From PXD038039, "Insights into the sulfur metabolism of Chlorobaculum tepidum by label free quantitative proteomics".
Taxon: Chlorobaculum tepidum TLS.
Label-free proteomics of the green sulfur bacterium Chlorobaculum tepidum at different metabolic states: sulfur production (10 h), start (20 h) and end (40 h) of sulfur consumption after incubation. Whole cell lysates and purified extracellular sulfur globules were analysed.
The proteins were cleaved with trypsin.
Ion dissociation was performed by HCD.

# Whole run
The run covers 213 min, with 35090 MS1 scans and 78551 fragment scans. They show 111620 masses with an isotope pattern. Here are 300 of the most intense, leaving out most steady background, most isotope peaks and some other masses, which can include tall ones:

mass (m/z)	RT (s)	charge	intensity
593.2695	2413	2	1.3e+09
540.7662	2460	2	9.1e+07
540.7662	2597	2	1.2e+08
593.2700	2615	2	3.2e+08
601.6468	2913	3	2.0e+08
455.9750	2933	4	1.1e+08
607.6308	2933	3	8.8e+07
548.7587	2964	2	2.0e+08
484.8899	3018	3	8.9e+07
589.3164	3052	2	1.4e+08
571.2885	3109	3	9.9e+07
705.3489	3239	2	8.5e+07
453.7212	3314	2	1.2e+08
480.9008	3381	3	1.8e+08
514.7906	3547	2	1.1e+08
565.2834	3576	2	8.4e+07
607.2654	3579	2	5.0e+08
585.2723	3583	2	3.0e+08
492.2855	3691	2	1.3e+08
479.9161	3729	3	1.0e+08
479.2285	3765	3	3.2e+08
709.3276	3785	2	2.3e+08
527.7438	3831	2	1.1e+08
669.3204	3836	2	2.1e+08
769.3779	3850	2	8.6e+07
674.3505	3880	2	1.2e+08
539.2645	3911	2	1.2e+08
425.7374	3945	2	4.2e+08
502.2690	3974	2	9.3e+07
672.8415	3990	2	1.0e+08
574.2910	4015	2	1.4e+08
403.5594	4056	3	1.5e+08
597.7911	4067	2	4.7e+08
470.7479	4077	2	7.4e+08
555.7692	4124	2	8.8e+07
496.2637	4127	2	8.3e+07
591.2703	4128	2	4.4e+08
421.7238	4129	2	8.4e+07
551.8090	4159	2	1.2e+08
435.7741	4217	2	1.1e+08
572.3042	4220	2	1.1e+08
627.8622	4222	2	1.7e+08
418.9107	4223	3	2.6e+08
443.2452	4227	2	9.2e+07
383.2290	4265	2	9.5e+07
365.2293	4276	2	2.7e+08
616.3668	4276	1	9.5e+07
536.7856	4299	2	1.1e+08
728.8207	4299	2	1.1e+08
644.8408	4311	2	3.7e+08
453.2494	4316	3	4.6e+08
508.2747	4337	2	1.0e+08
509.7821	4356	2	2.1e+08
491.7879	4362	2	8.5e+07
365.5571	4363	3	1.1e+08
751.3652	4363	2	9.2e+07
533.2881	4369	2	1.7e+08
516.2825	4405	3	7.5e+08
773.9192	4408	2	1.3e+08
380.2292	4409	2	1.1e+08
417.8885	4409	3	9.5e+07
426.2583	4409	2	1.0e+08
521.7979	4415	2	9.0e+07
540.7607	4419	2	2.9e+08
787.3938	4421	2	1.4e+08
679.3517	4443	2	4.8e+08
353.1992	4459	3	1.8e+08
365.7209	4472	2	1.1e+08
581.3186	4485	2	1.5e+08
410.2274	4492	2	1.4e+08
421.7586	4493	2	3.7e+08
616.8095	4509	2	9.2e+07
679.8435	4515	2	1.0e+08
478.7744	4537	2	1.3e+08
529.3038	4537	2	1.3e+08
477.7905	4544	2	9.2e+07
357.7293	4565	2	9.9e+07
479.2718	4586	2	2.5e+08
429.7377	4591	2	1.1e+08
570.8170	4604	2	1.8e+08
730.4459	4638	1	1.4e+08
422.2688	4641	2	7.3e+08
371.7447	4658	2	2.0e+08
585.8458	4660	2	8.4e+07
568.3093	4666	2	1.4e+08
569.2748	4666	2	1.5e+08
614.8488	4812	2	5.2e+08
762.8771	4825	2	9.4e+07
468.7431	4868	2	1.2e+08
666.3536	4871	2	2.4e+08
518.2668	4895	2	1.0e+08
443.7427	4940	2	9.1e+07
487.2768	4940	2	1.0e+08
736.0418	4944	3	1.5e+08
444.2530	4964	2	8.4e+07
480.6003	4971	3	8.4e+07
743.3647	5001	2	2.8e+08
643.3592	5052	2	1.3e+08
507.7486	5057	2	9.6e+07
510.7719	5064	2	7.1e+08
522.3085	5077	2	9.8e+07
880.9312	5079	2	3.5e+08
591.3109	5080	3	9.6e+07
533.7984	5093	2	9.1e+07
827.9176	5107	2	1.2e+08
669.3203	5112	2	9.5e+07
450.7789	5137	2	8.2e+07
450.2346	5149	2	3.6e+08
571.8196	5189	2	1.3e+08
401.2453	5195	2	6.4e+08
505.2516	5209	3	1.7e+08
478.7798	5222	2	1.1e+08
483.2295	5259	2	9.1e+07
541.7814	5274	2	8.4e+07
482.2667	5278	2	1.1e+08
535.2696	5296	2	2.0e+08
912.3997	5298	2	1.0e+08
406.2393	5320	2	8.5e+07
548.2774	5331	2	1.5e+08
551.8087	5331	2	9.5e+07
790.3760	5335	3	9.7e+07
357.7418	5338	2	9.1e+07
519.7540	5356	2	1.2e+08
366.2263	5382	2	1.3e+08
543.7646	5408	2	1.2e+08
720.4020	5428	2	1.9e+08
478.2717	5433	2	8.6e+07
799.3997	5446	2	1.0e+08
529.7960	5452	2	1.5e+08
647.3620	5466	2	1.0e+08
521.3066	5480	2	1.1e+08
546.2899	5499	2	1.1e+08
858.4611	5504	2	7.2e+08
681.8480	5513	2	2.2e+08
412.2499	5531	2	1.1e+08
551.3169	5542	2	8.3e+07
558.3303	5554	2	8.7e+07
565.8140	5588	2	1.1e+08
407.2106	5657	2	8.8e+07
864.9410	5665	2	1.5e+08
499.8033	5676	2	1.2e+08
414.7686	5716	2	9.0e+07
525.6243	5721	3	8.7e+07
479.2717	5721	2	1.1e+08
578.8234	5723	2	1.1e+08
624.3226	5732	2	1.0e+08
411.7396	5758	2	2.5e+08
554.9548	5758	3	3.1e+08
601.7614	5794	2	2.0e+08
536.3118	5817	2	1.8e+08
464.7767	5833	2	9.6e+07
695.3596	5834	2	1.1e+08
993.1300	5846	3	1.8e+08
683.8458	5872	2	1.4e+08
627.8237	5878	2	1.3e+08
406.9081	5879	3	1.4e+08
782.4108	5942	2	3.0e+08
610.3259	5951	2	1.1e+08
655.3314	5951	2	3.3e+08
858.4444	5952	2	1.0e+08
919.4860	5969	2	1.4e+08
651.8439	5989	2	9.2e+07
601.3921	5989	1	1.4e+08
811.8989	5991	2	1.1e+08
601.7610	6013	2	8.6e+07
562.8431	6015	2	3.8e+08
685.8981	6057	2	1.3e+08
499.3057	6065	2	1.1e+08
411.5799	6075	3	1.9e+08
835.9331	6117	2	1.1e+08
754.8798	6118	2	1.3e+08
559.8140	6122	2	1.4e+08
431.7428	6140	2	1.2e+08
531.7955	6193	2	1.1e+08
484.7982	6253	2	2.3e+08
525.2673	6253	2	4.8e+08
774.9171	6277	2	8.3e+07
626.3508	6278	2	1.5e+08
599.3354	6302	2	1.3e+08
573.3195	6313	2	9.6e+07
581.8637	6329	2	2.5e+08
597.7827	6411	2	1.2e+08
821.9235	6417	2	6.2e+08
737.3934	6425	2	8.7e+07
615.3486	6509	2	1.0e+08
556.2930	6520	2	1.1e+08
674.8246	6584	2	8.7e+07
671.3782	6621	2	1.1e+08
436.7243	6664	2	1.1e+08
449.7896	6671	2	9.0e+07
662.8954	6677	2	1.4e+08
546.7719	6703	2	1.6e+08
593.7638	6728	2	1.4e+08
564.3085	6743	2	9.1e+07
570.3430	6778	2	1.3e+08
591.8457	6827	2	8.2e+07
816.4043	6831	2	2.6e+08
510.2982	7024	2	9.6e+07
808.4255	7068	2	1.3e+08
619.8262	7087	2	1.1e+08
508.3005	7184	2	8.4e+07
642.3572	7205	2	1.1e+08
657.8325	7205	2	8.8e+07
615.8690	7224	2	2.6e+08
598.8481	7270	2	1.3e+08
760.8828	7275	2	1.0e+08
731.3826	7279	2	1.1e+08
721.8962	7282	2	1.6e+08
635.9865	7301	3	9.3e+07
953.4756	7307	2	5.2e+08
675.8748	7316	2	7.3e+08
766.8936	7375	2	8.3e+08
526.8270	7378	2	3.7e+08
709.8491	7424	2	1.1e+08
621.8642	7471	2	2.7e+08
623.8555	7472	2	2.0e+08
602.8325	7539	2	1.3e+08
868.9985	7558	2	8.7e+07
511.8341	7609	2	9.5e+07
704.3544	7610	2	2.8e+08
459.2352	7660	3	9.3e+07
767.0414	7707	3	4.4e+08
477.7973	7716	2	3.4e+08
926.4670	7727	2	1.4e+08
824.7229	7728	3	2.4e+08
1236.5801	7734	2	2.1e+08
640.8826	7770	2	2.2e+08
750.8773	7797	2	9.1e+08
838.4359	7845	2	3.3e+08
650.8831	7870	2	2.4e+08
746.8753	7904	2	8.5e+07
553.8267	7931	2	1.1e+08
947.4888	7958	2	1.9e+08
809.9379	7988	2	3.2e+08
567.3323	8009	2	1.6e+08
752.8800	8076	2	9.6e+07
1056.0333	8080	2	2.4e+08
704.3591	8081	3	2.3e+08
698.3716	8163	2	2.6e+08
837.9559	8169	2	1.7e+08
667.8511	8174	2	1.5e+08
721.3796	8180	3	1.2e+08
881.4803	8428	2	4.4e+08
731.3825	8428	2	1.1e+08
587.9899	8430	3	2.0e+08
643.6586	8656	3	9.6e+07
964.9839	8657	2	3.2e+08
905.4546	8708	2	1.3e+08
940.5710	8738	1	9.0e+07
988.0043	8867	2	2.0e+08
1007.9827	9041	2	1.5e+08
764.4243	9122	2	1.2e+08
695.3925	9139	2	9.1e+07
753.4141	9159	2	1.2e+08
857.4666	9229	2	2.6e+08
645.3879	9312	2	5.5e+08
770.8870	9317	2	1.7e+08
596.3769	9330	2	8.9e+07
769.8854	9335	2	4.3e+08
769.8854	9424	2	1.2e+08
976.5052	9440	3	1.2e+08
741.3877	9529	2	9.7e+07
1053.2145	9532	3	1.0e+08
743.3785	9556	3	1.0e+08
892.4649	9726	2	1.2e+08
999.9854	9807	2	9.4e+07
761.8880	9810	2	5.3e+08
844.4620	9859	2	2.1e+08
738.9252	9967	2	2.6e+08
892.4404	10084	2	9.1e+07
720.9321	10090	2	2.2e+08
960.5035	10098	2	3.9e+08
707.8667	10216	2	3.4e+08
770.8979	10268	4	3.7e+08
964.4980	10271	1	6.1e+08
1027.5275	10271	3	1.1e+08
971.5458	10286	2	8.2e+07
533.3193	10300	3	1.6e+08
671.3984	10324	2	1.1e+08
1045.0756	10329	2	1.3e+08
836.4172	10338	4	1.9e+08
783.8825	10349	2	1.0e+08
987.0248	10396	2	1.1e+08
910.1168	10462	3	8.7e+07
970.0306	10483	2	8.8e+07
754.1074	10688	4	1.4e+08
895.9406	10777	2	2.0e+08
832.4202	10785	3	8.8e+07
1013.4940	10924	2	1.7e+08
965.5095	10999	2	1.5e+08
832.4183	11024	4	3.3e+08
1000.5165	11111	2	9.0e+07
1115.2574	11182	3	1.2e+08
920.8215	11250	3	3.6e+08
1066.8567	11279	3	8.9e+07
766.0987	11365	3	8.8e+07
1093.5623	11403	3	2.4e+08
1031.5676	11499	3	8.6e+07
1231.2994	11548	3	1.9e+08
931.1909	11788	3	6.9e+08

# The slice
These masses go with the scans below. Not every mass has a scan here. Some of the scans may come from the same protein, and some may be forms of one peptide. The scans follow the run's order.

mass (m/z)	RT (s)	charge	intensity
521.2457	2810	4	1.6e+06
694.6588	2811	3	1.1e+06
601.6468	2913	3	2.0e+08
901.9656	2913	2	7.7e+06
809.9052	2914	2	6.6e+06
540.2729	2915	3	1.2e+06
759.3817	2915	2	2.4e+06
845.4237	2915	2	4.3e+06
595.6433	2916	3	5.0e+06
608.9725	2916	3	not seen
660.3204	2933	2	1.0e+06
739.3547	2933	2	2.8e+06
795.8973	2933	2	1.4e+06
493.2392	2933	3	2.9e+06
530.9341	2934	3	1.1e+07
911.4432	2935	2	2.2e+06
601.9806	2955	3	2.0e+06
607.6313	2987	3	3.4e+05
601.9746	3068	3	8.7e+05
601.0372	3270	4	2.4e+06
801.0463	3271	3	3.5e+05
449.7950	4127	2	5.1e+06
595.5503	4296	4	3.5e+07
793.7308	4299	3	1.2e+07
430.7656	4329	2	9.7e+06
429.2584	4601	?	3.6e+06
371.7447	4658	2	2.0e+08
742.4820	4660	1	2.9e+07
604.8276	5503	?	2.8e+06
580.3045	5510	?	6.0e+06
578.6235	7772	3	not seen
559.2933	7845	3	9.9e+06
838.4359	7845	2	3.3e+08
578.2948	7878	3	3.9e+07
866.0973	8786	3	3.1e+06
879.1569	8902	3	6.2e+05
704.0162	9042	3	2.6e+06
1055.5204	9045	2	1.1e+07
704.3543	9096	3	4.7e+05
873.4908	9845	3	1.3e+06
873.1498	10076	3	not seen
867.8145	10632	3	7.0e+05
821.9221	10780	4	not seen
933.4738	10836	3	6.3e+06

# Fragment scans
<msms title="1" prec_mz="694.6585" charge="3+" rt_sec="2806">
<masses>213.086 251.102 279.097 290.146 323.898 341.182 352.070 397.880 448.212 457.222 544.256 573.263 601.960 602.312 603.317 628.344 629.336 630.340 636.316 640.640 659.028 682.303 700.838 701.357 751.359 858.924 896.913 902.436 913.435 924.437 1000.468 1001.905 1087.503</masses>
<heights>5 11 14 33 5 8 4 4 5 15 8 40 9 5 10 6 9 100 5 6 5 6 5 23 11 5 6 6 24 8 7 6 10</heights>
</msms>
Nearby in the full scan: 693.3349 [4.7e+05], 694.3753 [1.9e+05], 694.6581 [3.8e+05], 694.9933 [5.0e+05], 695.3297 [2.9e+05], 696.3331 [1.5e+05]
Fragment annotation:
ion	m/z
y2	290.146
y5	573.263
y6	701.357
y8	913.435
y8++	457.222
y9	1000.468
y10	1087.503
y10++	544.256
y12++	636.316
y13++	700.838
y14++	751.359
y16++	858.924
y17++	902.436
y17+++	601.960
b2	279.097
b6	682.303
b8	924.437
b17++	896.913
y8-H2O++	448.212
a2	251.102
PD internal	213.086
PDK internal	341.182
Ranked matches: {"YDSSKTELASSPDKPADDR": 0.99}
Source protein: Porin domain-containing protein (CT0893, Q8KE01)

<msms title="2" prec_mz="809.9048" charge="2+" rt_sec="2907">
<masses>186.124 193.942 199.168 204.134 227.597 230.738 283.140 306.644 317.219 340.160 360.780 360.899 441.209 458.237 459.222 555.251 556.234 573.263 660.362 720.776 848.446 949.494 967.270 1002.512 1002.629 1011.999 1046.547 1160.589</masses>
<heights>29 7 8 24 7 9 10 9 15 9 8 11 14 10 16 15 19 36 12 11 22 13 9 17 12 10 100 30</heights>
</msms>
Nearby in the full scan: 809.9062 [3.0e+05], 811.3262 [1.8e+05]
Fragment annotation:
ion	m/z
y2	204.134
y3	317.219
y6	660.362
y8	848.446
y9	949.494
y10	1046.547
y11	1160.589
b5	459.222
b6	573.263
y2-H2O	186.124
b5-H2O	441.209
b6-H2O	555.251
b6-NH3	556.234
Ranked matches: {"TGDGKNPTSTNQTLGK": 0.90}
Source protein: Porin domain-containing protein (CT0893, Q8KE01)

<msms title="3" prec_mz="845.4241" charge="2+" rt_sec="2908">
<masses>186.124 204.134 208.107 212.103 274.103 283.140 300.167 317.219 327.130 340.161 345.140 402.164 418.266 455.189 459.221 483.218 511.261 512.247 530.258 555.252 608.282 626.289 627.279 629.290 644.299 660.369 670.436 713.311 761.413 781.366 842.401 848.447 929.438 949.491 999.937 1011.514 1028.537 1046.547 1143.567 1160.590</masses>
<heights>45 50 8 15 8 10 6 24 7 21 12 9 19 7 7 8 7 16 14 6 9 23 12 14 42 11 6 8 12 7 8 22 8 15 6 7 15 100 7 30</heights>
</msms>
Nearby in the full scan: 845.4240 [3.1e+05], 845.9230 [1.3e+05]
Compared with scan 2, this peptide measures about 71.04 Da heavier. The two peak together, so the shorter may have broken off the longer in the ion source. Recurring here: that scan's y2, y3, y6, y8, y9, y10 and y11. Moved by the same mass: scan 2's b5 to 530.258 (b6 here), b6 to 644.299 (b7 here).
Fragment annotation:
ion	m/z
y2	204.134
y3	317.219
y4	418.266
y6	660.369
y7	761.413
y8	848.447
y9	949.491
y10	1046.547
y11	1160.590
b4	345.140
b5	402.164
b6	530.258
b7	644.299
b9	842.401
b10	929.438
y2-H2O	186.124
y10-H2O	1028.537
y11-NH3	1143.567
b3-H2O	212.103
b4-H2O	327.130
b6-H2O	512.247
b7-H2O	626.289
b7-NH3	627.279
TGD internal	274.103
GKN internal	300.167
PTSTNQ internal	629.290
Ranked matches: {"ATGDGKNPTSTNQTLGK": 0.99}
Source protein: Porin domain-containing protein (CT0893, Q8KE01)

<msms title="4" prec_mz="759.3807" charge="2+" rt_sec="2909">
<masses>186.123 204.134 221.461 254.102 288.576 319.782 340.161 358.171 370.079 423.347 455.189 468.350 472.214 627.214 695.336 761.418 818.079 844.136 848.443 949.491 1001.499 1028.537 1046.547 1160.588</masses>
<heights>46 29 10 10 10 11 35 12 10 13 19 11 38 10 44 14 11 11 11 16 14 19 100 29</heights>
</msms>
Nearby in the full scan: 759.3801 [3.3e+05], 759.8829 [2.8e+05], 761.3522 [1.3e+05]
Relative to scan 2, this peptide measures about 101.05 Da lighter. The two peak together, so the shorter may have broken off the longer in the ion source. Recurring here: that scan's y2, y8, y9, y10 and y11. Shifted by that mass: that scan's b5 to 358.171 (b4 here), b6 to 472.214 (b5 here).
Fragment annotation:
ion	m/z
y2	204.134
y7	761.418
y8	848.443
y9	949.491
y10	1046.547
y11	1160.588
b4	358.171
b5	472.214
y2-H2O	186.123
y10-H2O	1028.537
b4-H2O	340.161
b5-NH3	455.189
Ranked matches: {"GDGKNPTSTNQTLGK": 0.90}
Source protein: Porin domain-containing protein (CT0893, Q8KE01)

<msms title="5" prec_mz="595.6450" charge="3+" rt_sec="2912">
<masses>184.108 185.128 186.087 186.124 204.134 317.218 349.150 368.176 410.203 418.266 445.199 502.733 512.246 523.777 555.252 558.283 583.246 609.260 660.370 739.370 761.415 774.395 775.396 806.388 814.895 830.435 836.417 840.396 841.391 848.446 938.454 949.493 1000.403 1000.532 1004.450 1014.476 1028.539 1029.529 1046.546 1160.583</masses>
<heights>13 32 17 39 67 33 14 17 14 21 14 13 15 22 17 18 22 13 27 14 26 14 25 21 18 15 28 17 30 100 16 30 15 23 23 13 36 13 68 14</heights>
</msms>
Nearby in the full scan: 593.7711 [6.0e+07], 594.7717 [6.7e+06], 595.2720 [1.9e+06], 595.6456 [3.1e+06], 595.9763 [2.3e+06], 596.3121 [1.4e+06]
Fragment annotation:
ion	m/z
y2	204.134
y3	317.218
y4	418.266
y6	660.370
y7	761.415
y8	848.446
y9	949.493
y10	1046.546
y10++	523.777
y11	1160.583
b2	185.128
b8	739.370
y2-H2O	186.124
y8-H2O	830.435
y10-H2O	1028.539
y10-NH3	1029.529
b9-NH3++	410.203
Ranked matches: {"LATGD(-h2o)GKNPTSTNQTLGK": 0.40, "LAT(-h2o)GDGKNPTSTNQTLGK": 0.40}
Same sequence; the site is what is uncertain.
Source protein: Porin domain-containing protein (CT0893, Q8KE01)

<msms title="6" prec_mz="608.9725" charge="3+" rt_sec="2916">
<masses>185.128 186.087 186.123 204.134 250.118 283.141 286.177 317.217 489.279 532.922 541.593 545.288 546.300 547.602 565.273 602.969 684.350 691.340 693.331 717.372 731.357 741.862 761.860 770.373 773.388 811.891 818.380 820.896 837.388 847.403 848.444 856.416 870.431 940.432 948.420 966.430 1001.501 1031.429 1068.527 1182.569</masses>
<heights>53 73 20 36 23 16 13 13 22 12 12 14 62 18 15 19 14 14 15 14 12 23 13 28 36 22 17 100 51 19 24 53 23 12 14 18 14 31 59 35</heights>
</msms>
Fragment annotation: -
Ranked matches: unknown

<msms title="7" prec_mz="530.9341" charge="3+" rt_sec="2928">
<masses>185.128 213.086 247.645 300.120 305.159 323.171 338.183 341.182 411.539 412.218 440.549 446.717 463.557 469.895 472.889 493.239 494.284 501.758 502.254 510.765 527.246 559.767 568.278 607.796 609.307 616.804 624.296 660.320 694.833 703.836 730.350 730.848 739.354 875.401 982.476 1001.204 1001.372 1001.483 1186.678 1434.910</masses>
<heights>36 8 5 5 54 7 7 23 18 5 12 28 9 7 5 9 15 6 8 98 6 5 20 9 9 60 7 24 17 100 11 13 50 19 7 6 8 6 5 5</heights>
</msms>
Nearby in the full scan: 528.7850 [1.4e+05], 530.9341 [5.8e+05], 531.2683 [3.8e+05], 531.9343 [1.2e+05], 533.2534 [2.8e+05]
Fragment annotation:
ion	m/z
y2	338.183
y3	494.284
y3++	247.645
y4	609.307
y4++	305.159
y7++	446.717
y8++	510.765
y9++	568.278
y10++	616.804
y11++	660.320
y11+++	440.549
y12++	703.836
y13++	739.354
y13+++	493.239
b2	185.128
b10	982.476
y7-NH3	875.401
y8-H2O++	501.758
y8-NH3++	502.254
y9-NH3++	559.767
y10-H2O++	607.796
y12-H2O++	694.833
y13-H2O++	730.350
y13-NH3++	730.848
b4-H2O	341.182
PD internal	213.086
SPD internal	300.120
DKPA internal	412.218
PDKPAD internal	624.296
Ranked matches: {"LASSPDKPADDRYR": 0.99}
Source protein: Porin domain-containing protein (CT0893, Q8KE01)

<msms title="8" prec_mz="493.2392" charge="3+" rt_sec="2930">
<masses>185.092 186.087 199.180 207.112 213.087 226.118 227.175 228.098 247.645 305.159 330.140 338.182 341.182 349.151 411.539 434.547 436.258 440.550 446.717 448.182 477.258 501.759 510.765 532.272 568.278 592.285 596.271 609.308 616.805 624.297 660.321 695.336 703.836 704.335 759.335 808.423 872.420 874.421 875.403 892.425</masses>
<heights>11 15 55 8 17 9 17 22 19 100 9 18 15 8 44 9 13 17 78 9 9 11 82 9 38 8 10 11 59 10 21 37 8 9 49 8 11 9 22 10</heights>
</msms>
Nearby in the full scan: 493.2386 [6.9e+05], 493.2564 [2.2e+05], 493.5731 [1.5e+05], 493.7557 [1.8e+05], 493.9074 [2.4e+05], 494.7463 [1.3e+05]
Compared with scan 7, the neutral mass is about 113.08 Da lighter. The two peak together, so the shorter may have broken off the longer in the ion source. Recurring here: scan 7's y4++, y7++, y8++, y9++, y10++, y11++, y11+++ and y12++.
Fragment annotation:
ion	m/z
y2	338.182
y3++	247.645
y4	609.308
y4++	305.159
y7	892.425
y7++	446.717
y8++	510.765
y9++	568.278
y10++	616.805
y10+++	411.539
y11++	660.321
y11+++	440.550
y12++	703.836
y3-NH3	477.258
y4-NH3	592.285
y7-H2O	874.421
y7-NH3	875.403
y8-H2O++	501.759
b3-H2O	228.098
SP internal	185.092
PD internal	213.087
PDK internal	341.182
PDKPAD internal	624.297
y12++ isotope	704.335
Ranked matches: {"ASSPDKPADDRYR": 0.99}
Source protein: Porin domain-containing protein (CT0893, Q8KE01)

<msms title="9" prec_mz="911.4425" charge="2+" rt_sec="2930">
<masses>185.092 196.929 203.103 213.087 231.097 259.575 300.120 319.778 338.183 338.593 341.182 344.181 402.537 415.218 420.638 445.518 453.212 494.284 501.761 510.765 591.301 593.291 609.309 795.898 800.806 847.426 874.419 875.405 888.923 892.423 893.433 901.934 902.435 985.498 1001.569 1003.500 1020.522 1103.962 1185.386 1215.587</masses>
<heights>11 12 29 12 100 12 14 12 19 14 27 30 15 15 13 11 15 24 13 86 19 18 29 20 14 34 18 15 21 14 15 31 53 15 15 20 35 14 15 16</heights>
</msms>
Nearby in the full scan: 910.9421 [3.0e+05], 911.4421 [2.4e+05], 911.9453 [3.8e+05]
Fragment annotation:
ion	m/z
y2	338.183
y3	494.284
y4	609.309
y7	892.423
y8	1020.522
y8++	510.765
y14++	795.898
b2	231.097
b3	344.181
b4	415.218
y4-H2O	591.301
y7-H2O	874.419
y7-NH3	875.405
y8-NH3	1003.500
y8-H2O++	501.761
y10-NH3	1215.587
b2-H2O	213.087
a2	203.103
prec-H2O++	901.934
prec-NH3++	902.435
SP internal	185.092
SPD internal	300.120
PDK internal	341.182
y7 isotope	893.433
Ranked matches: {"TELASSPDKPADDRYR selected as M+1": 0.99}
Source protein: Porin domain-containing protein (CT0893, Q8KE01)

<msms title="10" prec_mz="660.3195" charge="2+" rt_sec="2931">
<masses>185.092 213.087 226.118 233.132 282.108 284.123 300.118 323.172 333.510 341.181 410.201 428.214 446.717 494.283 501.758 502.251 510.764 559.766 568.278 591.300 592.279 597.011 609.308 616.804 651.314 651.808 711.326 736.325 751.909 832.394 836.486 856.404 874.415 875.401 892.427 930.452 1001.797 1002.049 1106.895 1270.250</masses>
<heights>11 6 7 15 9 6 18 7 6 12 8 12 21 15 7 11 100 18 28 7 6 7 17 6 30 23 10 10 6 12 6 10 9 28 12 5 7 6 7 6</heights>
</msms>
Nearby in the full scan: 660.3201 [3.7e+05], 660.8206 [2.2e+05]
Against scan 8, the neutral mass is about 158.07 Da lighter. The two peak together, so the shorter may have broken off the longer in the ion source. Recurring here: that scan's y4, y7, y7++, y8++, y9++ and y10++.
Fragment annotation:
ion	m/z
y3	494.283
y4	609.308
y7	892.427
y7++	446.717
y8++	510.764
y9++	568.278
y10++	616.804
b2	185.092
b3	300.118
b4	428.214
b7	711.326
y4-H2O	591.300
y4-NH3	592.279
y7-H2O	874.415
y7-NH3	875.401
y8-H2O++	501.758
y8-NH3++	502.251
y9-NH3++	559.766
b3-H2O	282.108
b4-H2O	410.201
prec-H2O++	651.314
prec-NH3++	651.808
PD internal	213.087
PAD internal	284.123
PDK internal	341.181
Ranked matches: {"SPDKPADDRYR": 0.99}
Source protein: Porin domain-containing protein (CT0893, Q8KE01)

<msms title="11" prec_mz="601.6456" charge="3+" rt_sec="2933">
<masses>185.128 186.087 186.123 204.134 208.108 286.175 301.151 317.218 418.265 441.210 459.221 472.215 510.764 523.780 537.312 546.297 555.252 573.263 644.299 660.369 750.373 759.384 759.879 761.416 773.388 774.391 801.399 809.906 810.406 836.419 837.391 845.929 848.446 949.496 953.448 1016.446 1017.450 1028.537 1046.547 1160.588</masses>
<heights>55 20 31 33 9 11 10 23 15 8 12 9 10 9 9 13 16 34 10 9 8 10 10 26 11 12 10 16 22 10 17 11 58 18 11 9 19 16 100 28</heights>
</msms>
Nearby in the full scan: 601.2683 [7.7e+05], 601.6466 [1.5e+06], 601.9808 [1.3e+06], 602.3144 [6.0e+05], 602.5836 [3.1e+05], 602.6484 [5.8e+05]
Relative to scan 3, this peptide measures about 113.08 Da heavier. The peaks in common include scan 3's y3, y4, y6, y7, y8, y9, y10 and y11.
Fragment annotation:
ion	m/z
y2	204.134
y3	317.218
y4	418.265
y6	660.369
y7	761.416
y8	848.446
y9	949.496
y10	1046.547
y10++	523.780
y11	1160.588
y15++	759.384
y16++	809.906
b2	185.128
b3	286.175
y2-H2O	186.123
y10-H2O	1028.537
y15-H2O++	750.373
y16-NH3++	801.399
b9-H2O	836.419
DGK internal	301.151
y16++ isotope	810.406
Ranked matches: {"LATGDGKNPTSTNQTLGK": 0.99}
Source protein: Porin domain-containing protein (CT0893, Q8KE01)

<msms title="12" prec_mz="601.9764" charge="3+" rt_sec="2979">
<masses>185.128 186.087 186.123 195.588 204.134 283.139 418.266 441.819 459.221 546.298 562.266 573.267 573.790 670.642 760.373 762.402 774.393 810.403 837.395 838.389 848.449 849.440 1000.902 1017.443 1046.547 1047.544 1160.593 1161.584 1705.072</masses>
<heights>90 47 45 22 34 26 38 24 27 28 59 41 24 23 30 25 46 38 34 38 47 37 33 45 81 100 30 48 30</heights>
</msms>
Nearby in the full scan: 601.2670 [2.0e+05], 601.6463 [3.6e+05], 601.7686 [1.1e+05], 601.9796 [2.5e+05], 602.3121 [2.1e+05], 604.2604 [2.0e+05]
Fragment annotation:
ion	m/z
y2	204.134
y4	418.266
y7	762.402
y8	849.440
y10	1047.544
y11	1161.584
y16++	810.403
b2	185.128
y2-H2O	186.123
b9-NH3	837.395
Ranked matches: {"LATGDGKNPTSTN(deam)QTLGK": 0.45, "LATGDGKNPTSTNQ(deam)TLGK": 0.30, "LATGDGKN(deam)PTSTNQTLGK": 0.10}
Same sequence; the site is what is uncertain.
Source protein: Porin domain-containing protein (CT0893, Q8KE01)

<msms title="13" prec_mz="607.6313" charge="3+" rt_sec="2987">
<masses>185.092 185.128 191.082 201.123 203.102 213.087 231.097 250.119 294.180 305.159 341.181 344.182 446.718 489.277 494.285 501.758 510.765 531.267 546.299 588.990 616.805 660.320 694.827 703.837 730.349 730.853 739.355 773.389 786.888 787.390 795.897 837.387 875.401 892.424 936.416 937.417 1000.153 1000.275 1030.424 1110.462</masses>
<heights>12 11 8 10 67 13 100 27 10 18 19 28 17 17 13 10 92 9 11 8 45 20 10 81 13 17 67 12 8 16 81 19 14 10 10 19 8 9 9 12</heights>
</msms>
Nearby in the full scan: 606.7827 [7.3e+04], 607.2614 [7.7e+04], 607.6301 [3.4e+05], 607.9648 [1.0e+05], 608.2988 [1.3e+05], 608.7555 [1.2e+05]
Compared with scan 7, the neutral mass is about 230.09 Da heavier. The peaks in common include scan 7's y3, y4++, y7++, y8++, y10++, y11++, y12++ and y13++.
Fragment annotation:
ion	m/z
y3	494.285
y4++	305.159
y7	892.424
y7++	446.718
y8++	510.765
y10++	616.805
y11++	660.320
y12++	703.837
y13++	739.355
y14++	795.897
b2	231.097
b3	344.182
y7-NH3	875.401
y8-H2O++	501.758
y12-H2O++	694.827
y13-H2O++	730.349
y14-H2O++	786.888
y14-NH3++	787.390
b2-H2O	213.087
a2	203.102
SP internal	185.092
LA internal	185.128
PDK internal	341.181
y13-H2O++ isotope	730.853
Ranked matches: {"TELASSPDKPADDRYR": 0.99}
Source protein: Porin domain-containing protein (CT0893, Q8KE01)

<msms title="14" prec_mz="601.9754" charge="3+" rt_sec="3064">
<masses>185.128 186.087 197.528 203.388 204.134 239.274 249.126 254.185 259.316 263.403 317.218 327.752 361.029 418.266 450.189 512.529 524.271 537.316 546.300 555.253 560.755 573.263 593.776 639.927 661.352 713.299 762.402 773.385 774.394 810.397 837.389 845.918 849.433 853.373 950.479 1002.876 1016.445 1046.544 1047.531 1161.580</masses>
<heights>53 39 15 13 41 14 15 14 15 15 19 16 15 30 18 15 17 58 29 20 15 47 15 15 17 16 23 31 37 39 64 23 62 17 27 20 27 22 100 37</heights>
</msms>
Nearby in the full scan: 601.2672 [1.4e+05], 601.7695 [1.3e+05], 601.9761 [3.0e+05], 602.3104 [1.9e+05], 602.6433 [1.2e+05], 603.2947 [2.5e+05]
Relative to scan 11, this peptide measures about 0.99 Da heavier. The peaks in common include that scan's b2, y2, y3 and y4. Moved by the same mass: scan 11's y6 to 661.352, y7 to 762.402, y8 to 849.433, y9 to 950.479, y10 to 1047.531.
Fragment annotation:
ion	m/z
y2	204.134
y3	317.218
y4	418.266
y6	661.352
y7	762.402
y8	849.433
y9	950.479
y10	1047.531
y10++	524.271
y11	1161.580
y16++	810.397
y17++	845.918
b2	185.128
Ranked matches: {"LATGDGKNPTSTN(deam)QTLGK": 0.65, "LATGDGKNPTSTNQ(deam)TLGK": 0.30}
Same sequence; the site is what is uncertain.
Source protein: Porin domain-containing protein (CT0893, Q8KE01)

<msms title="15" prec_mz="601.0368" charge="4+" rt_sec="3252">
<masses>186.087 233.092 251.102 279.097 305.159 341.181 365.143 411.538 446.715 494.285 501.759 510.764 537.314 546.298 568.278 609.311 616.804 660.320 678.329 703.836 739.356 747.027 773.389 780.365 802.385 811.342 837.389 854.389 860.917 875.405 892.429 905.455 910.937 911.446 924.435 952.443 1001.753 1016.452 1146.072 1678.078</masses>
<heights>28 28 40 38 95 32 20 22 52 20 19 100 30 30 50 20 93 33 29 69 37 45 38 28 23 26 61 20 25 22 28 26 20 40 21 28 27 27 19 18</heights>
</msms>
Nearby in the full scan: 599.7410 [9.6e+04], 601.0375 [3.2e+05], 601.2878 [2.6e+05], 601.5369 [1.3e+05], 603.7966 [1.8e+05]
Against scan 1, this peptide measures about 319.16 Da heavier. Shared peaks include scan 1's b2 and b8. Moved by the same mass, divided by the ion's charge: that scan's y2 to 609.311 (y4 here), y5 to 892.429 (y7 here), y8++ to 616.804 (y10++ here), y10++ to 703.836 (y12++ here), y14++ to 910.937 (y16++ here).
Fragment annotation:
ion	m/z
y3	494.285
y4	609.311
y4++	305.159
y7	892.429
y7++	446.715
y8++	510.764
y9++	568.278
y10++	616.804
y10+++	411.538
y11++	660.320
y12++	703.836
y13++	739.356
y16++	910.937
b2	279.097
b7	811.342
b8	924.435
y7-NH3	875.405
y8-H2O++	501.759
a2	251.102
PDK internal	341.181
y16++ isotope	911.446
Ranked matches: {"YDSSKTELASSPDKPADDRYR": 0.99}
Source protein: Porin domain-containing protein (CT0893, Q8KE01)

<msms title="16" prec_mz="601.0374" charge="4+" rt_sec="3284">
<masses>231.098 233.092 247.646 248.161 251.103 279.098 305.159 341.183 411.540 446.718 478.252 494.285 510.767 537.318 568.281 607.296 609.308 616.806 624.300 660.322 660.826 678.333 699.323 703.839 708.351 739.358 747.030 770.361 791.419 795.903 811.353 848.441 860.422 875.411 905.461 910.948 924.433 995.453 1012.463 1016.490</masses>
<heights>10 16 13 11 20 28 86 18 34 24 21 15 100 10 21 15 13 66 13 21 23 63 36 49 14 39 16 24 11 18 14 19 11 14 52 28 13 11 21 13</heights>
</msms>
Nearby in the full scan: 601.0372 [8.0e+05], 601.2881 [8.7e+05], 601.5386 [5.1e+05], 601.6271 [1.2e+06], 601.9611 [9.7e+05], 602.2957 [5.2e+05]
The same precursor as scan 15. Shared peaks include that scan's y8++, y9++, y10++, y10+++, y11++, y12++, y13++ and y16++.
Fragment annotation:
ion	m/z
y3	494.285
y3++	247.646
y4	609.308
y4++	305.159
y7++	446.718
y8++	510.767
y9++	568.281
y10++	616.806
y10+++	411.540
y11++	660.322
y12++	703.839
y13++	739.358
y14++	795.903
y15++	860.422
y16++	910.948
y19+++	708.351
b2	279.098
b7	811.353
b8	924.433
y7-NH3	875.411
a2	251.103
TE internal	231.098
PDK internal	341.183
PDKPAD internal	624.300
y11++ isotope	660.826
Ranked matches: {"YDSSKTELASSPDKPADDRYR": 0.99}
Source protein: Porin domain-containing protein (CT0893, Q8KE01)
Probably mixed in: TFHQGGAAQGGIAETETK (3+), giving y2 248.161, y4 478.252, y5 607.296, y6 678.333, b7 699.323, b8 770.361, y7 791.419, y8 848.441, y9 905.461, b11 1012.463

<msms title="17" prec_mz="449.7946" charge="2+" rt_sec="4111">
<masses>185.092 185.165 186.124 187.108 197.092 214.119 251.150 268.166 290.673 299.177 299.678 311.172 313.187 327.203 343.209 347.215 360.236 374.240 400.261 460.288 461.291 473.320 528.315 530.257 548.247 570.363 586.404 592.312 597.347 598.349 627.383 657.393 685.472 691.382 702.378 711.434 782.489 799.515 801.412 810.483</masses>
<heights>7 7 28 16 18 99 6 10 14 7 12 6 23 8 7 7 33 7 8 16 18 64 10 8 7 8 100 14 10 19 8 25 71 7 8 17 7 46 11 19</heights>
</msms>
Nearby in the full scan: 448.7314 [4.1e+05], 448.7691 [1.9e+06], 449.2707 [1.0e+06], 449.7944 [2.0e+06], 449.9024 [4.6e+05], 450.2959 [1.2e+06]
Fragment annotation:
ion	m/z
y3	360.236
y4	473.320
y5	586.404
y6	685.472
y7	799.515
y7++	400.261
b2	214.119
b3	313.187
y3-NH3	343.209
y7-NH3	782.489
b2-NH3	197.092
a2	186.124
NVL internal	327.203
Ranked matches: {"VNVLLGKR": 0.99}
Source protein: Porin domain-containing protein (CT0893, Q8KE01)

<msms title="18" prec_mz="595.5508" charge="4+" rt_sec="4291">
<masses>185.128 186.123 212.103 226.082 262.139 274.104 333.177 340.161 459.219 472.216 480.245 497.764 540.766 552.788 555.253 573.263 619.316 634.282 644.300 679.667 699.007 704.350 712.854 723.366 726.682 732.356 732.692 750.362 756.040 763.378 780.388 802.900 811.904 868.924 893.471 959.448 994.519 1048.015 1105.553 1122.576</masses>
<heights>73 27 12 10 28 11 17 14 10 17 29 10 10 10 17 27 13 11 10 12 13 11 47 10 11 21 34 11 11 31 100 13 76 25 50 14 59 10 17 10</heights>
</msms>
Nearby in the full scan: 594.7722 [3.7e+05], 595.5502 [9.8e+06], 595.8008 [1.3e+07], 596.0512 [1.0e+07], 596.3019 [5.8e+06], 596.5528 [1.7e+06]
Against scan 11, the neutral mass is about 576.26 Da heavier. The peaks in common include that scan's b2. Moved by the same mass, divided by the ion's charge: scan 11's y2 to 780.388 (y7 here), y3 to 893.471 (y8 here), y4 to 994.519 (y9 here), y10++ to 811.904 (y15++ here).
Fragment annotation:
ion	m/z
y2	262.139
y3	333.177
y4	480.245
y6	723.366
y7	780.388
y8	893.471
y9	994.519
y9++	497.764
y10	1122.576
y13++	712.854
y14++	763.378
y15++	811.904
y16++	868.924
y19+++	679.667
y21+++	732.356
y22+++	756.040
b2	185.128
y10-NH3	1105.553
y10-H2O++	552.788
y15-H2O++	802.900
GK internal	186.123
NP internal	212.103
TGD internal	274.104
y21+++ isotope	732.692
Ranked matches: {"LATGDGKNPTSTNQTLGKDFADK": 0.99}
Source protein: Porin domain-containing protein (CT0893, Q8KE01)

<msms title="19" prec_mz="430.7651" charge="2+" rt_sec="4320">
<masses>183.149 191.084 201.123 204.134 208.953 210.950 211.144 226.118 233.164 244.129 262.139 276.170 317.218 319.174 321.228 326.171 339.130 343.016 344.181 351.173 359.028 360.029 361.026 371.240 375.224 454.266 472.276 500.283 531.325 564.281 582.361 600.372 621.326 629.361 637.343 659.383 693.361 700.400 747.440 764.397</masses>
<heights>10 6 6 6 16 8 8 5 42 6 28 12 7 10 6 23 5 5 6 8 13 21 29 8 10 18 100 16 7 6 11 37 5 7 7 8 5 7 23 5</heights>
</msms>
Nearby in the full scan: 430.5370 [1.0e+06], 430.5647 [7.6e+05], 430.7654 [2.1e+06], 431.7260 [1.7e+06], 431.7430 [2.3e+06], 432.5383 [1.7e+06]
Fragment annotation:
ion	m/z
y2	262.139
y3	375.224
y4	472.276
y5	600.372
y6	747.440
y2-H2O	244.129
y4-H2O	454.266
b3-H2O	371.240
b5-NH3	582.361
a2	233.164
PL-CO internal	183.149
PL internal	211.144
FK internal	276.170
PLD internal	326.171
Ranked matches: {"LFKPLDK": 0.99}
Source protein: DsrE/DsrF-like family protein (CT1007, Q8KDN8)

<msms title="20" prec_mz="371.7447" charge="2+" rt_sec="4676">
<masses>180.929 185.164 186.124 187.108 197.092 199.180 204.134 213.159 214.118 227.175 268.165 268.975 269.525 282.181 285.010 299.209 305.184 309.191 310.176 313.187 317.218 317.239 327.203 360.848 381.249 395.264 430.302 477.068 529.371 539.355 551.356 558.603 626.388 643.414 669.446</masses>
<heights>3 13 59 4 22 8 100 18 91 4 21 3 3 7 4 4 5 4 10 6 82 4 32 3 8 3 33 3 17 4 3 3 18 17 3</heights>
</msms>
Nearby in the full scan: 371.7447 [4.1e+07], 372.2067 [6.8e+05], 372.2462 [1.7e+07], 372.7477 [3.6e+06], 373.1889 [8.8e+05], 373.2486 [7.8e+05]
Against scan 17, this peptide measures about 156.10 Da lighter. Shared peaks include that scan's b2 and b3. Moved by the same mass: scan 17's y3 to 204.134 (y2 here), y4 to 317.218 (y3 here), y5 to 430.302 (y4 here), y6 to 529.371 (y5 here), y7 to 643.414 (y6 here).
Fragment annotation:
ion	m/z
y2	204.134
y3	317.218
y4	430.302
y5	529.371
y6	643.414
b2	214.118
b3	313.187
b5	539.355
y2-NH3	187.108
y3-H2O	299.209
y6-NH3	626.388
b2-NH3	197.092
a2	186.124
VL-CO internal	185.164
LL-CO internal	199.180
VL internal	213.159
LL internal	227.175
NVL internal	327.203
Ranked matches: {"VNVLLGK": 0.99}
Source protein: Porin domain-containing protein (CT0893, Q8KE01)

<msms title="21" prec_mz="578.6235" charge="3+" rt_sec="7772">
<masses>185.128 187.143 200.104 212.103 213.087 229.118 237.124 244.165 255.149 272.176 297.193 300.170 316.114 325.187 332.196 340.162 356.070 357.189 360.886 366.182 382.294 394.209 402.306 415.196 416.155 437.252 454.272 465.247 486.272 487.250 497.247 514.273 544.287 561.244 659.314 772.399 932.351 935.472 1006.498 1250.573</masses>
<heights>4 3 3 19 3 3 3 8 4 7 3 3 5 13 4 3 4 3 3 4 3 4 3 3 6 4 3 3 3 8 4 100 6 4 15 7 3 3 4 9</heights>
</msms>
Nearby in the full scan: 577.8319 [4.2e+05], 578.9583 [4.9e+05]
Fragment annotation:
ion	m/z
y2	244.165
y4	544.287
y5	659.314
y6	772.399
y8	1006.498
y10	1250.573
b2	185.128
Ranked matches: {"AIWLDEAYIN(deam)YHPK": 0.99}
Source protein: Porin domain-containing protein (CT0893, Q8KE01)

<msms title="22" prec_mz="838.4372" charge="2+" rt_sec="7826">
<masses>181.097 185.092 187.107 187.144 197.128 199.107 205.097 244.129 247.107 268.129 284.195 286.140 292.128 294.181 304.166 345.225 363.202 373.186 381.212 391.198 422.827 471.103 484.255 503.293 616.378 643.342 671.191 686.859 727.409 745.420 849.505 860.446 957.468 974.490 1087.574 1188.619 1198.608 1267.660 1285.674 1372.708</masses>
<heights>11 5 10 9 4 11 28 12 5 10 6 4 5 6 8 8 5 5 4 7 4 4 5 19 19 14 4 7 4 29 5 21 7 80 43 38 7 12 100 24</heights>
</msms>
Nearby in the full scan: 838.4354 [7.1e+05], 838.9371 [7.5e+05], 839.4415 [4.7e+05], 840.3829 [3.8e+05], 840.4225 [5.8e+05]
Fragment annotation:
ion	m/z
y3	345.225
y5	503.293
y6	616.378
y7	745.420
y8	860.446
y9	974.490
y10	1087.574
y11	1188.619
y12	1285.674
y12++	643.342
y13	1372.708
y13++	686.859
b2	205.097
b3	304.166
b4	391.198
y7-H2O	727.409
y9-NH3	957.468
y12-H2O	1267.660
b4-H2O	373.186
a4	363.202
PT-H2O internal	181.097
SP internal	185.092
VS internal	187.107
PT internal	199.107
GVS internal	244.129
SPT-H2O internal	268.129
SPT internal	286.140
Ranked matches: {"FGVSPTINDELSAGLR": 0.99}
Source protein: Porin domain-containing protein (CT0893, Q8KE01)

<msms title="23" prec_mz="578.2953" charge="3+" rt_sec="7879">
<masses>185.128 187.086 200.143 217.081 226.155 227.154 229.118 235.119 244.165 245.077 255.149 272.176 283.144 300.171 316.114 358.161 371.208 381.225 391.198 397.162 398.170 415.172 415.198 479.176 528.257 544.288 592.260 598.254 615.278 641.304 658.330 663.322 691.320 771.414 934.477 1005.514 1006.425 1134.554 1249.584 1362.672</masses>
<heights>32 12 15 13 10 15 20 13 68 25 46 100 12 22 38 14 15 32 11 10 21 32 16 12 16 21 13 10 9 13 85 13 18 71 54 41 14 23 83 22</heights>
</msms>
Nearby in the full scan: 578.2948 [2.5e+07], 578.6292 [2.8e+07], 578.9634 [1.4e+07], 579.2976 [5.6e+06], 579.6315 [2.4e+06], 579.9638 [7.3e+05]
Relative to scan 21, the neutral mass is about 0.98 Da lighter. Shared peaks include that scan's b2, y2 and y4. Shifted by that mass: scan 21's y5 to 658.330, y6 to 771.414, y8 to 1005.514, y10 to 1249.584.
Fragment annotation:
ion	m/z
y2	244.165
y3	381.225
y4	544.288
y5	658.330
y6	771.414
y7	934.477
y8	1005.514
y9	1134.554
y10	1249.584
y11	1362.672
b2	185.128
b3	371.208
y2-H2O	226.155
y5-NH3	641.304
DE-CO internal	217.081
LD internal	229.118
HP internal	235.119
DE internal	245.077
IW-CO internal	272.176
IW internal	300.171
DEA internal	316.114
LDE internal	358.161
YIN internal	391.198
NYH internal	415.172
WLD internal	415.198
DEAY internal	479.176
INYH internal	528.257
Ranked matches: {"AIWLDEAYINYHPK": 0.99}
Source protein: Porin domain-containing protein (CT0893, Q8KE01)

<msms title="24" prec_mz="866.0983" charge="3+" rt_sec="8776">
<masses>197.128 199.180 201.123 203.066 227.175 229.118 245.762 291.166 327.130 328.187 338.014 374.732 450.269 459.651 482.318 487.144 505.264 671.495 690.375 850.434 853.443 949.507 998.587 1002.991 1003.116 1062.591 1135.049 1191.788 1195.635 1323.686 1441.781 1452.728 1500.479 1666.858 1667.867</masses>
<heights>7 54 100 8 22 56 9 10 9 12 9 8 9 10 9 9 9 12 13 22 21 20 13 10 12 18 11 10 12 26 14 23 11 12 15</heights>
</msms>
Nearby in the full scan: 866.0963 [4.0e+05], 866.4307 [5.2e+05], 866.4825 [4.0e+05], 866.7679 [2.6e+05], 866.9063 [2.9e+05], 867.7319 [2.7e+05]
Fragment annotation:
ion	m/z
y3	291.166
y5	505.264
y7	690.375
y8	853.443
y11	1195.635
y13	1323.686
y14	1452.728
y16	1666.858
y21++	1135.049
b2	229.118
b3	328.187
a2	201.123
DS internal	203.066
y16 isotope	1667.867
Ranked matches: {"DLVWDSDVTIEGATLQYGKDVSGK": 0.90}
Source protein: Porin domain-containing protein (CT0893, Q8KE01)

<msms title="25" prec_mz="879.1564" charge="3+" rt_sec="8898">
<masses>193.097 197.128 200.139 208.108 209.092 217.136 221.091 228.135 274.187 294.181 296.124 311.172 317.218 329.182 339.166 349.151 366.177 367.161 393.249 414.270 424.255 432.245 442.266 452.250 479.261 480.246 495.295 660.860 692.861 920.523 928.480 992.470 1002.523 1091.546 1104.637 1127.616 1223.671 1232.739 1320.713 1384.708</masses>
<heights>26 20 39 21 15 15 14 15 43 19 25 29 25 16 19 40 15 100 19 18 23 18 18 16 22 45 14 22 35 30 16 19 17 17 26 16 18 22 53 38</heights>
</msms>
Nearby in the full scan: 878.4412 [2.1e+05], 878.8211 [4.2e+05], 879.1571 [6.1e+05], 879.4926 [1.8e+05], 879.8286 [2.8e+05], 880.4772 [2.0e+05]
Fragment annotation:
ion	m/z
y3	317.218
y4	432.245
y10	992.470
y11	1091.546
y14	1384.708
y14++	692.861
y10-CH4SO	928.480
y13-CH4SO	1223.671
y14-CH4SO	1320.713
y14-CH4SO++	660.860
b2-H2O	208.108
b2-NH3	209.092
b3-NH3	296.124
b4-H2O	366.177
b4-NH3	367.161
b5-H2O	479.261
b5-NH3	480.246
b10-H2O	920.523
b12-H2O	1104.637
b13-H2O	1232.739
PV internal	197.128
AK internal	200.139
AGV internal	228.135
PPV internal	294.181
AGVT internal	329.182
PPVV internal	393.249
TIAK internal	414.270
Ranked matches: {"QPSALIAGVTIAKPPVVAAAM(ox)AEDGIK selected as M+1": 0.60}
Source protein: DsrE/DsrF-like family protein (CT1007, Q8KDN8), if the peptide is right

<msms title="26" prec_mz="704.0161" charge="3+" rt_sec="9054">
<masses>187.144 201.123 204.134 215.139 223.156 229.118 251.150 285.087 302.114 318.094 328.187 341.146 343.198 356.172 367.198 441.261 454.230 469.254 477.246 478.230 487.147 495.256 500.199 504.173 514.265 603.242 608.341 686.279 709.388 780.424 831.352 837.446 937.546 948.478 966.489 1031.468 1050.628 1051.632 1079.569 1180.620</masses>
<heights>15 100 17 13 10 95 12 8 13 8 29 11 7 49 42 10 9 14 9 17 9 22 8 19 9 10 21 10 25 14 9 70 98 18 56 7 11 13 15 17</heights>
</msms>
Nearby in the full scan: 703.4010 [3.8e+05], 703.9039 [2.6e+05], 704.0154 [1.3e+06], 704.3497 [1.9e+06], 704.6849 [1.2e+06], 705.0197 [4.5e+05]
Compared with scan 24, the neutral mass is about 486.25 Da lighter. Shared peaks include that scan's b2 and b3. Moved by the same mass: that scan's y7 to 204.134 (y2 here), y8 to 367.198 (y3 here), y11 to 709.388 (y6 here), y13 to 837.446 (y8 here), y14 to 966.489 (y9 here).
Fragment annotation:
ion	m/z
y2	204.134
y3	367.198
y4	495.256
y5	608.341
y6	709.388
y7	780.424
y8	837.446
y9	966.489
y10	1079.569
y11	1180.620
b2	229.118
b3	328.187
b4	514.265
b7	831.352
b9	1031.468
y4-H2O	477.246
y4-NH3	478.230
y9-H2O	948.478
a2	201.123
TI-CO internal	187.144
TI internal	215.139
WD internal	302.114
DSD internal	318.094
TLQ internal	343.198
WDSD internal	504.173
Ranked matches: {"DLVWDSDVTIEGATLQYGK": 0.99}
Source protein: Porin domain-containing protein (CT0893, Q8KE01)

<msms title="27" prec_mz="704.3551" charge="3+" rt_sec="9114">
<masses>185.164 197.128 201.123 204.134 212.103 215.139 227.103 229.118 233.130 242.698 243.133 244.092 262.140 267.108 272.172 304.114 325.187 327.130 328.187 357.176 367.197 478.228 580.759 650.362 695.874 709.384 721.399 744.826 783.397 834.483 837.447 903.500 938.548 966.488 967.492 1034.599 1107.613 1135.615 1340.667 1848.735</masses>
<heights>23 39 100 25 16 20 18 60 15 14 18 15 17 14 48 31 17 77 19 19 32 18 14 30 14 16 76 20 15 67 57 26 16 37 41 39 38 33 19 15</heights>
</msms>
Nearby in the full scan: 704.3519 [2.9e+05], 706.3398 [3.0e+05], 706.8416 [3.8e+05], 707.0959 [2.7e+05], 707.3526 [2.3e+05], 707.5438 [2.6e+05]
Fragment annotation:
ion	m/z
y2	204.134
y3	367.197
y6	709.384
y8	837.447
y9	966.488
b2	229.118
b3	328.187
y4-NH3	478.228
a2	201.123
y9 isotope	967.492
Ranked matches: {"DLVWDSDVTIEGATLQYGK selected as M+1": 0.90}
Source protein: Porin domain-containing protein (CT0893, Q8KE01)

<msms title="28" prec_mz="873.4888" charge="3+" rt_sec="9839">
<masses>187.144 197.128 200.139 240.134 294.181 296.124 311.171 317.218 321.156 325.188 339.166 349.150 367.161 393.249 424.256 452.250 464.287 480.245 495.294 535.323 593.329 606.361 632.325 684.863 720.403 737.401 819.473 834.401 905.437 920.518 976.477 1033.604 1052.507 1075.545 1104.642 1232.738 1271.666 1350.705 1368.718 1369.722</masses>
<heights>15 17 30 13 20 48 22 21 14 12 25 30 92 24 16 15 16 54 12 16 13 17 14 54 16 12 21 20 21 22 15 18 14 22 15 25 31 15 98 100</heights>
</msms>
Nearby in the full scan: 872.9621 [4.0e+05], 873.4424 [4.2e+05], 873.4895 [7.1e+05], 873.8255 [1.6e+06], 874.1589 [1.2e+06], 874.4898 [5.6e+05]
Fragment annotation:
ion	m/z
y3	317.218
y6	632.325
y8	834.401
y9	905.437
y10	976.477
y11	1075.545
y13	1271.666
y14	1368.718
y14++	684.863
y14-H2O	1350.705
b3-NH3	296.124
b4-NH3	367.161
b5-NH3	480.245
b6-NH3	593.329
b8-H2O	720.403
b9-H2O	819.473
b10-H2O	920.518
b11-H2O	1033.604
b12-H2O	1104.642
b13-H2O	1232.738
PV internal	197.128
AK internal	200.139
PPV internal	294.181
PPVV internal	393.249
PPVVA internal	464.287
PPVVAA internal	535.323
y14 isotope	1369.722
Ranked matches: {"QPSALIAGVTIAKPPVVAAAMAEDGIK": 0.90}
Source protein: DsrE/DsrF-like family protein (CT1007, Q8KDN8)

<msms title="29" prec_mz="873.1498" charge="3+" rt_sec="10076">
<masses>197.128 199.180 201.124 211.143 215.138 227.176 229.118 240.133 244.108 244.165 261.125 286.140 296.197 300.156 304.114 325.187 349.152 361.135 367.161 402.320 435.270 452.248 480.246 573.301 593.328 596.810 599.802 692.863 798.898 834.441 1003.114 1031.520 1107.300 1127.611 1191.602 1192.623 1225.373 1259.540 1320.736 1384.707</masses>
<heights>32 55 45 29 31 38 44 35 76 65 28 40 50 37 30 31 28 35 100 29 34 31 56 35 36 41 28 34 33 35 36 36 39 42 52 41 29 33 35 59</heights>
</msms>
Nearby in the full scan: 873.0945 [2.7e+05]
Fragment annotation:
ion	m/z
y14	1384.707
y14++	692.863
b4	367.161
b5	480.246
b6	593.328
b4-H2O	349.152
a5	452.248
Ranked matches: {"(pyro)-QPSALIAGVTIAKPPVVAAAM(ox)AEDGIK": 0.60}
Source protein: DsrE/DsrF-like family protein (CT1007, Q8KDN8), if the peptide is right

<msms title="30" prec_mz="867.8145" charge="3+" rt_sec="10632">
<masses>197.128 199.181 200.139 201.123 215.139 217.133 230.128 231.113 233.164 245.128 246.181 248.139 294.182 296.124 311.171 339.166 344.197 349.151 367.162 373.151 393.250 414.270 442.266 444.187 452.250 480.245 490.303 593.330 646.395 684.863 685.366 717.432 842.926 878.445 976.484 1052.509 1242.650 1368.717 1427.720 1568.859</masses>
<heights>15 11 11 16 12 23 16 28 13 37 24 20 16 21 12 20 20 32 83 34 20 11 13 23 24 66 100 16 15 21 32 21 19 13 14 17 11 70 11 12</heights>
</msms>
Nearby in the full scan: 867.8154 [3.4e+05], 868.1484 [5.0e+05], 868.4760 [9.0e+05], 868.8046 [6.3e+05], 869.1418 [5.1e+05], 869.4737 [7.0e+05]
Relative to scan 28, this peptide measures about 17.02 Da lighter. Shared peaks include that scan's y10, y14 and y14++.
Fragment annotation:
ion	m/z
y10	976.484
y14	1368.717
y14++	684.863
b3	296.124
b4	367.162
b5	480.245
b6	593.330
b4-H2O	349.151
a4	339.166
a5	452.250
PPV internal	294.182
PPVV internal	393.250
TIAK internal	414.270
y14++ isotope	685.366
Ranked matches: {"(pyro)-QPSALIAGVTIAKPPVVAAAMAEDGIK": 0.60}
Source protein: DsrE/DsrF-like family protein (CT1007, Q8KDN8), if the peptide is right

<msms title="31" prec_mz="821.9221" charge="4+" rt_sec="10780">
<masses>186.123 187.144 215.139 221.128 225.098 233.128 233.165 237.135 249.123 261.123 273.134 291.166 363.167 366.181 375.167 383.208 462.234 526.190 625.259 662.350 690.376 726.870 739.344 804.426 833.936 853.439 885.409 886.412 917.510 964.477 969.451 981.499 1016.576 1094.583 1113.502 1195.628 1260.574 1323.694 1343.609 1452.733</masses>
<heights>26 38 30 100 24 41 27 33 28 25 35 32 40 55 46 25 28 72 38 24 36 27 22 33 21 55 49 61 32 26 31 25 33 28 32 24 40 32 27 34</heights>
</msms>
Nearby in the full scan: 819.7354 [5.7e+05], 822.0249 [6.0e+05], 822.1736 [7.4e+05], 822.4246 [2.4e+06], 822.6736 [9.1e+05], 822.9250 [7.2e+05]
Compared with scan 24, this peptide measures about 688.39 Da heavier. Shared peaks include scan 24's y3, y7, y8, y11, y13 and y14. Moved by the same mass: scan 24's b2 to 917.510 (b8 here), b3 to 1016.576 (b9 here).
Fragment annotation:
ion	m/z
y3	291.166
y7	690.376
y8	853.439
y9	981.499
y10	1094.583
y11	1195.628
y13	1323.694
y13++	662.350
y14	1452.733
y14++	726.870
y16++	833.936
b2	249.123
b3	363.167
b4	462.234
b7	804.426
b8	917.510
b9	1016.576
y2-H2O	186.123
y9-NH3	964.477
a2	221.128
TI-CO internal	187.144
TI internal	215.139
Ranked matches: {"TFNVVKDLVWDSDVTIEGATLQYGKDVSGK": 0.99}
Source protein: Porin domain-containing protein (CT0893, Q8KE01)

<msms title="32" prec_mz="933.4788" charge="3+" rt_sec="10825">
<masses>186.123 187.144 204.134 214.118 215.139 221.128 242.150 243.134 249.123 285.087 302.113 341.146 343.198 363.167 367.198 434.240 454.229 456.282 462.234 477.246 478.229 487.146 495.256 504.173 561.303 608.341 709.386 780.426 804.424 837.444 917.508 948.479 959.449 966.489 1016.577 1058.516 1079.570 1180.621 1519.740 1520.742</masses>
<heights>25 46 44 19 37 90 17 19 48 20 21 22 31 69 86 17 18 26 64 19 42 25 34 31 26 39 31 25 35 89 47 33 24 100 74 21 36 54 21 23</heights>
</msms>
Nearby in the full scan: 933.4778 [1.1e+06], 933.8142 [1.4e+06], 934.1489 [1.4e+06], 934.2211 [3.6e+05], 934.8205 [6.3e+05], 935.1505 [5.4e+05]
Against scan 31, this peptide measures about 486.24 Da lighter. The peaks in common include that scan's b2, b3, b4, b7, b8 and b9. Moved by the same mass: scan 31's y7 to 204.134 (y2 here), y8 to 367.198 (y3 here), y9 to 495.256 (y4 here), y10 to 608.341 (y5 here), y11 to 709.386 (y6 here).
Fragment annotation:
ion	m/z
y2	204.134
y3	367.198
y4	495.256
y5	608.341
y6	709.386
y7	780.426
y8	837.444
y9	966.489
y10	1079.570
y11	1180.621
b2	249.123
b3	363.167
b4	462.234
b5	561.303
b7	804.424
b8	917.508
b9	1016.577
b13	1519.740
y2-H2O	186.123
y4-H2O	477.246
y4-NH3	478.229
y9-H2O	948.479
a2	221.128
a4	434.240
TI-CO internal	187.144
NV internal	214.118
TI internal	215.139
LQ internal	242.150
IE internal	243.134
WD internal	302.113
VKD internal	343.198
VKDL internal	456.282
WDSD internal	504.173
b13 isotope	1520.742
Ranked matches: {"TFNVVKDLVWDSDVTIEGATLQYGK": 0.99}
Source protein: Porin domain-containing protein (CT0893, Q8KE01)

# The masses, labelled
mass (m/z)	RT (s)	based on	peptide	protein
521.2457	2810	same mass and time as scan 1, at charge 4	YDSSKTELASSPDKPADDR	Porin domain-containing protein (Q8KE01)
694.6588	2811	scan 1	YDSSKTELASSPDKPADDR	Porin domain-containing protein (Q8KE01)
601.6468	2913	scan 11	LATGDGKNPTSTNQTLGK	Porin domain-containing protein (Q8KE01)
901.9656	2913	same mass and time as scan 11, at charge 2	LATGDGKNPTSTNQTLGK	Porin domain-containing protein (Q8KE01)
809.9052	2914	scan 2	TGDGKNPTSTNQTLGK	Porin domain-containing protein (Q8KE01)
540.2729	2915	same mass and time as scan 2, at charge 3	TGDGKNPTSTNQTLGK	Porin domain-containing protein (Q8KE01)
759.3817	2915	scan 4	GDGKNPTSTNQTLGK	Porin domain-containing protein (Q8KE01)
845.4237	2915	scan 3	ATGDGKNPTSTNQTLGK	Porin domain-containing protein (Q8KE01)
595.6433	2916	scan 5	LATGD(-h2o)GKNPTSTNQTLGK (site uncertain)	Porin domain-containing protein (Q8KE01)
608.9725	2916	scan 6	not assigned	-
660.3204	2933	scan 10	SPDKPADDRYR	Porin domain-containing protein (Q8KE01)
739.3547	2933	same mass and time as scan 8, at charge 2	ASSPDKPADDRYR	Porin domain-containing protein (Q8KE01)
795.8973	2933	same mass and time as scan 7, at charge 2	LASSPDKPADDRYR	Porin domain-containing protein (Q8KE01)
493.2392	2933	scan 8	ASSPDKPADDRYR	Porin domain-containing protein (Q8KE01)
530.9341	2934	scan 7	LASSPDKPADDRYR	Porin domain-containing protein (Q8KE01)
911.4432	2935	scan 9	TELASSPDKPADDRYR selected as M+1	Porin domain-containing protein (Q8KE01)
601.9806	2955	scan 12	LATGDGKNPTSTN(deam)QTLGK (site uncertain)	Porin domain-containing protein (Q8KE01)
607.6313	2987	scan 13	TELASSPDKPADDRYR	Porin domain-containing protein (Q8KE01)
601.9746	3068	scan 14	LATGDGKNPTSTN(deam)QTLGK (site uncertain)	Porin domain-containing protein (Q8KE01)
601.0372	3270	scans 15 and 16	YDSSKTELASSPDKPADDRYR	Porin domain-containing protein (Q8KE01)
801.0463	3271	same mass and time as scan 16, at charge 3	YDSSKTELASSPDKPADDRYR	Porin domain-containing protein (Q8KE01)
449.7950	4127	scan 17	VNVLLGKR	Porin domain-containing protein (Q8KE01)
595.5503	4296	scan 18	LATGDGKNPTSTNQTLGKDFADK	Porin domain-containing protein (Q8KE01)
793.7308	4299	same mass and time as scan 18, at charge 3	LATGDGKNPTSTNQTLGKDFADK	Porin domain-containing protein (Q8KE01)
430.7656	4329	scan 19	LFKPLDK	DsrE/DsrF-like family protein (Q8KDN8)
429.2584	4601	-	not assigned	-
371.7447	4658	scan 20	VNVLLGK	Porin domain-containing protein (Q8KE01)
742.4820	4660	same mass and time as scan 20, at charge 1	VNVLLGK	Porin domain-containing protein (Q8KE01)
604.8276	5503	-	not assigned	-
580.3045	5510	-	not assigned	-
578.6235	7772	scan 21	AIWLDEAYIN(deam)YHPK	Porin domain-containing protein (Q8KE01)
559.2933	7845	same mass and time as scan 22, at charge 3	FGVSPTINDELSAGLR	Porin domain-containing protein (Q8KE01)
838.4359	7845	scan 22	FGVSPTINDELSAGLR	Porin domain-containing protein (Q8KE01)
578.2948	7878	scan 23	AIWLDEAYINYHPK	Porin domain-containing protein (Q8KE01)
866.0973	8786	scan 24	DLVWDSDVTIEGATLQYGKDVSGK	Porin domain-containing protein (Q8KE01)
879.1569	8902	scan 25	QPSALIAGVTIAKPPVVAAAM(ox)AEDGIK selected as M+1 (uncertain)	DsrE/DsrF-like family protein (Q8KDN8), if the peptide is right
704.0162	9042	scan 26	DLVWDSDVTIEGATLQYGK	Porin domain-containing protein (Q8KE01)
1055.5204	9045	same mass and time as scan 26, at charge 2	DLVWDSDVTIEGATLQYGK	Porin domain-containing protein (Q8KE01)
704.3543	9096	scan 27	DLVWDSDVTIEGATLQYGK selected as M+1	Porin domain-containing protein (Q8KE01)
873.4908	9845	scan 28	QPSALIAGVTIAKPPVVAAAMAEDGIK	DsrE/DsrF-like family protein (Q8KDN8)
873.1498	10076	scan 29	(pyro)-QPSALIAGVTIAKPPVVAAAM(ox)AEDGIK (uncertain)	DsrE/DsrF-like family protein (Q8KDN8), if the peptide is right
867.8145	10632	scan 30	(pyro)-QPSALIAGVTIAKPPVVAAAMAEDGIK (uncertain)	DsrE/DsrF-like family protein (Q8KDN8), if the peptide is right
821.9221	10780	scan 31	TFNVVKDLVWDSDVTIEGATLQYGKDVSGK	Porin domain-containing protein (Q8KE01)
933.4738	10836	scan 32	TFNVVKDLVWDSDVTIEGATLQYGK	Porin domain-containing protein (Q8KE01)

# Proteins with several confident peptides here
- Scans 1, 2, 3, 4, 5, 7, 8, 9, 10, 11, 12, 13, 14, 15, 16, 17, 18, 20, 21, 22, 23, 24, 26, 27, 31 and 32: 19 peptides of Porin domain-containing protein (CT0893, Q8KE01). These scans cover residues 57-77, 82-134, 140-147 and 152-181 of its 388 residues.
- Scans 19 and 28: 2 peptides of DsrE/DsrF-like family protein (CT1007, Q8KDN8). These scans cover residues 93-99 and 128-154 of its 158 residues. Scans 25, 29 and 30 may belong here too.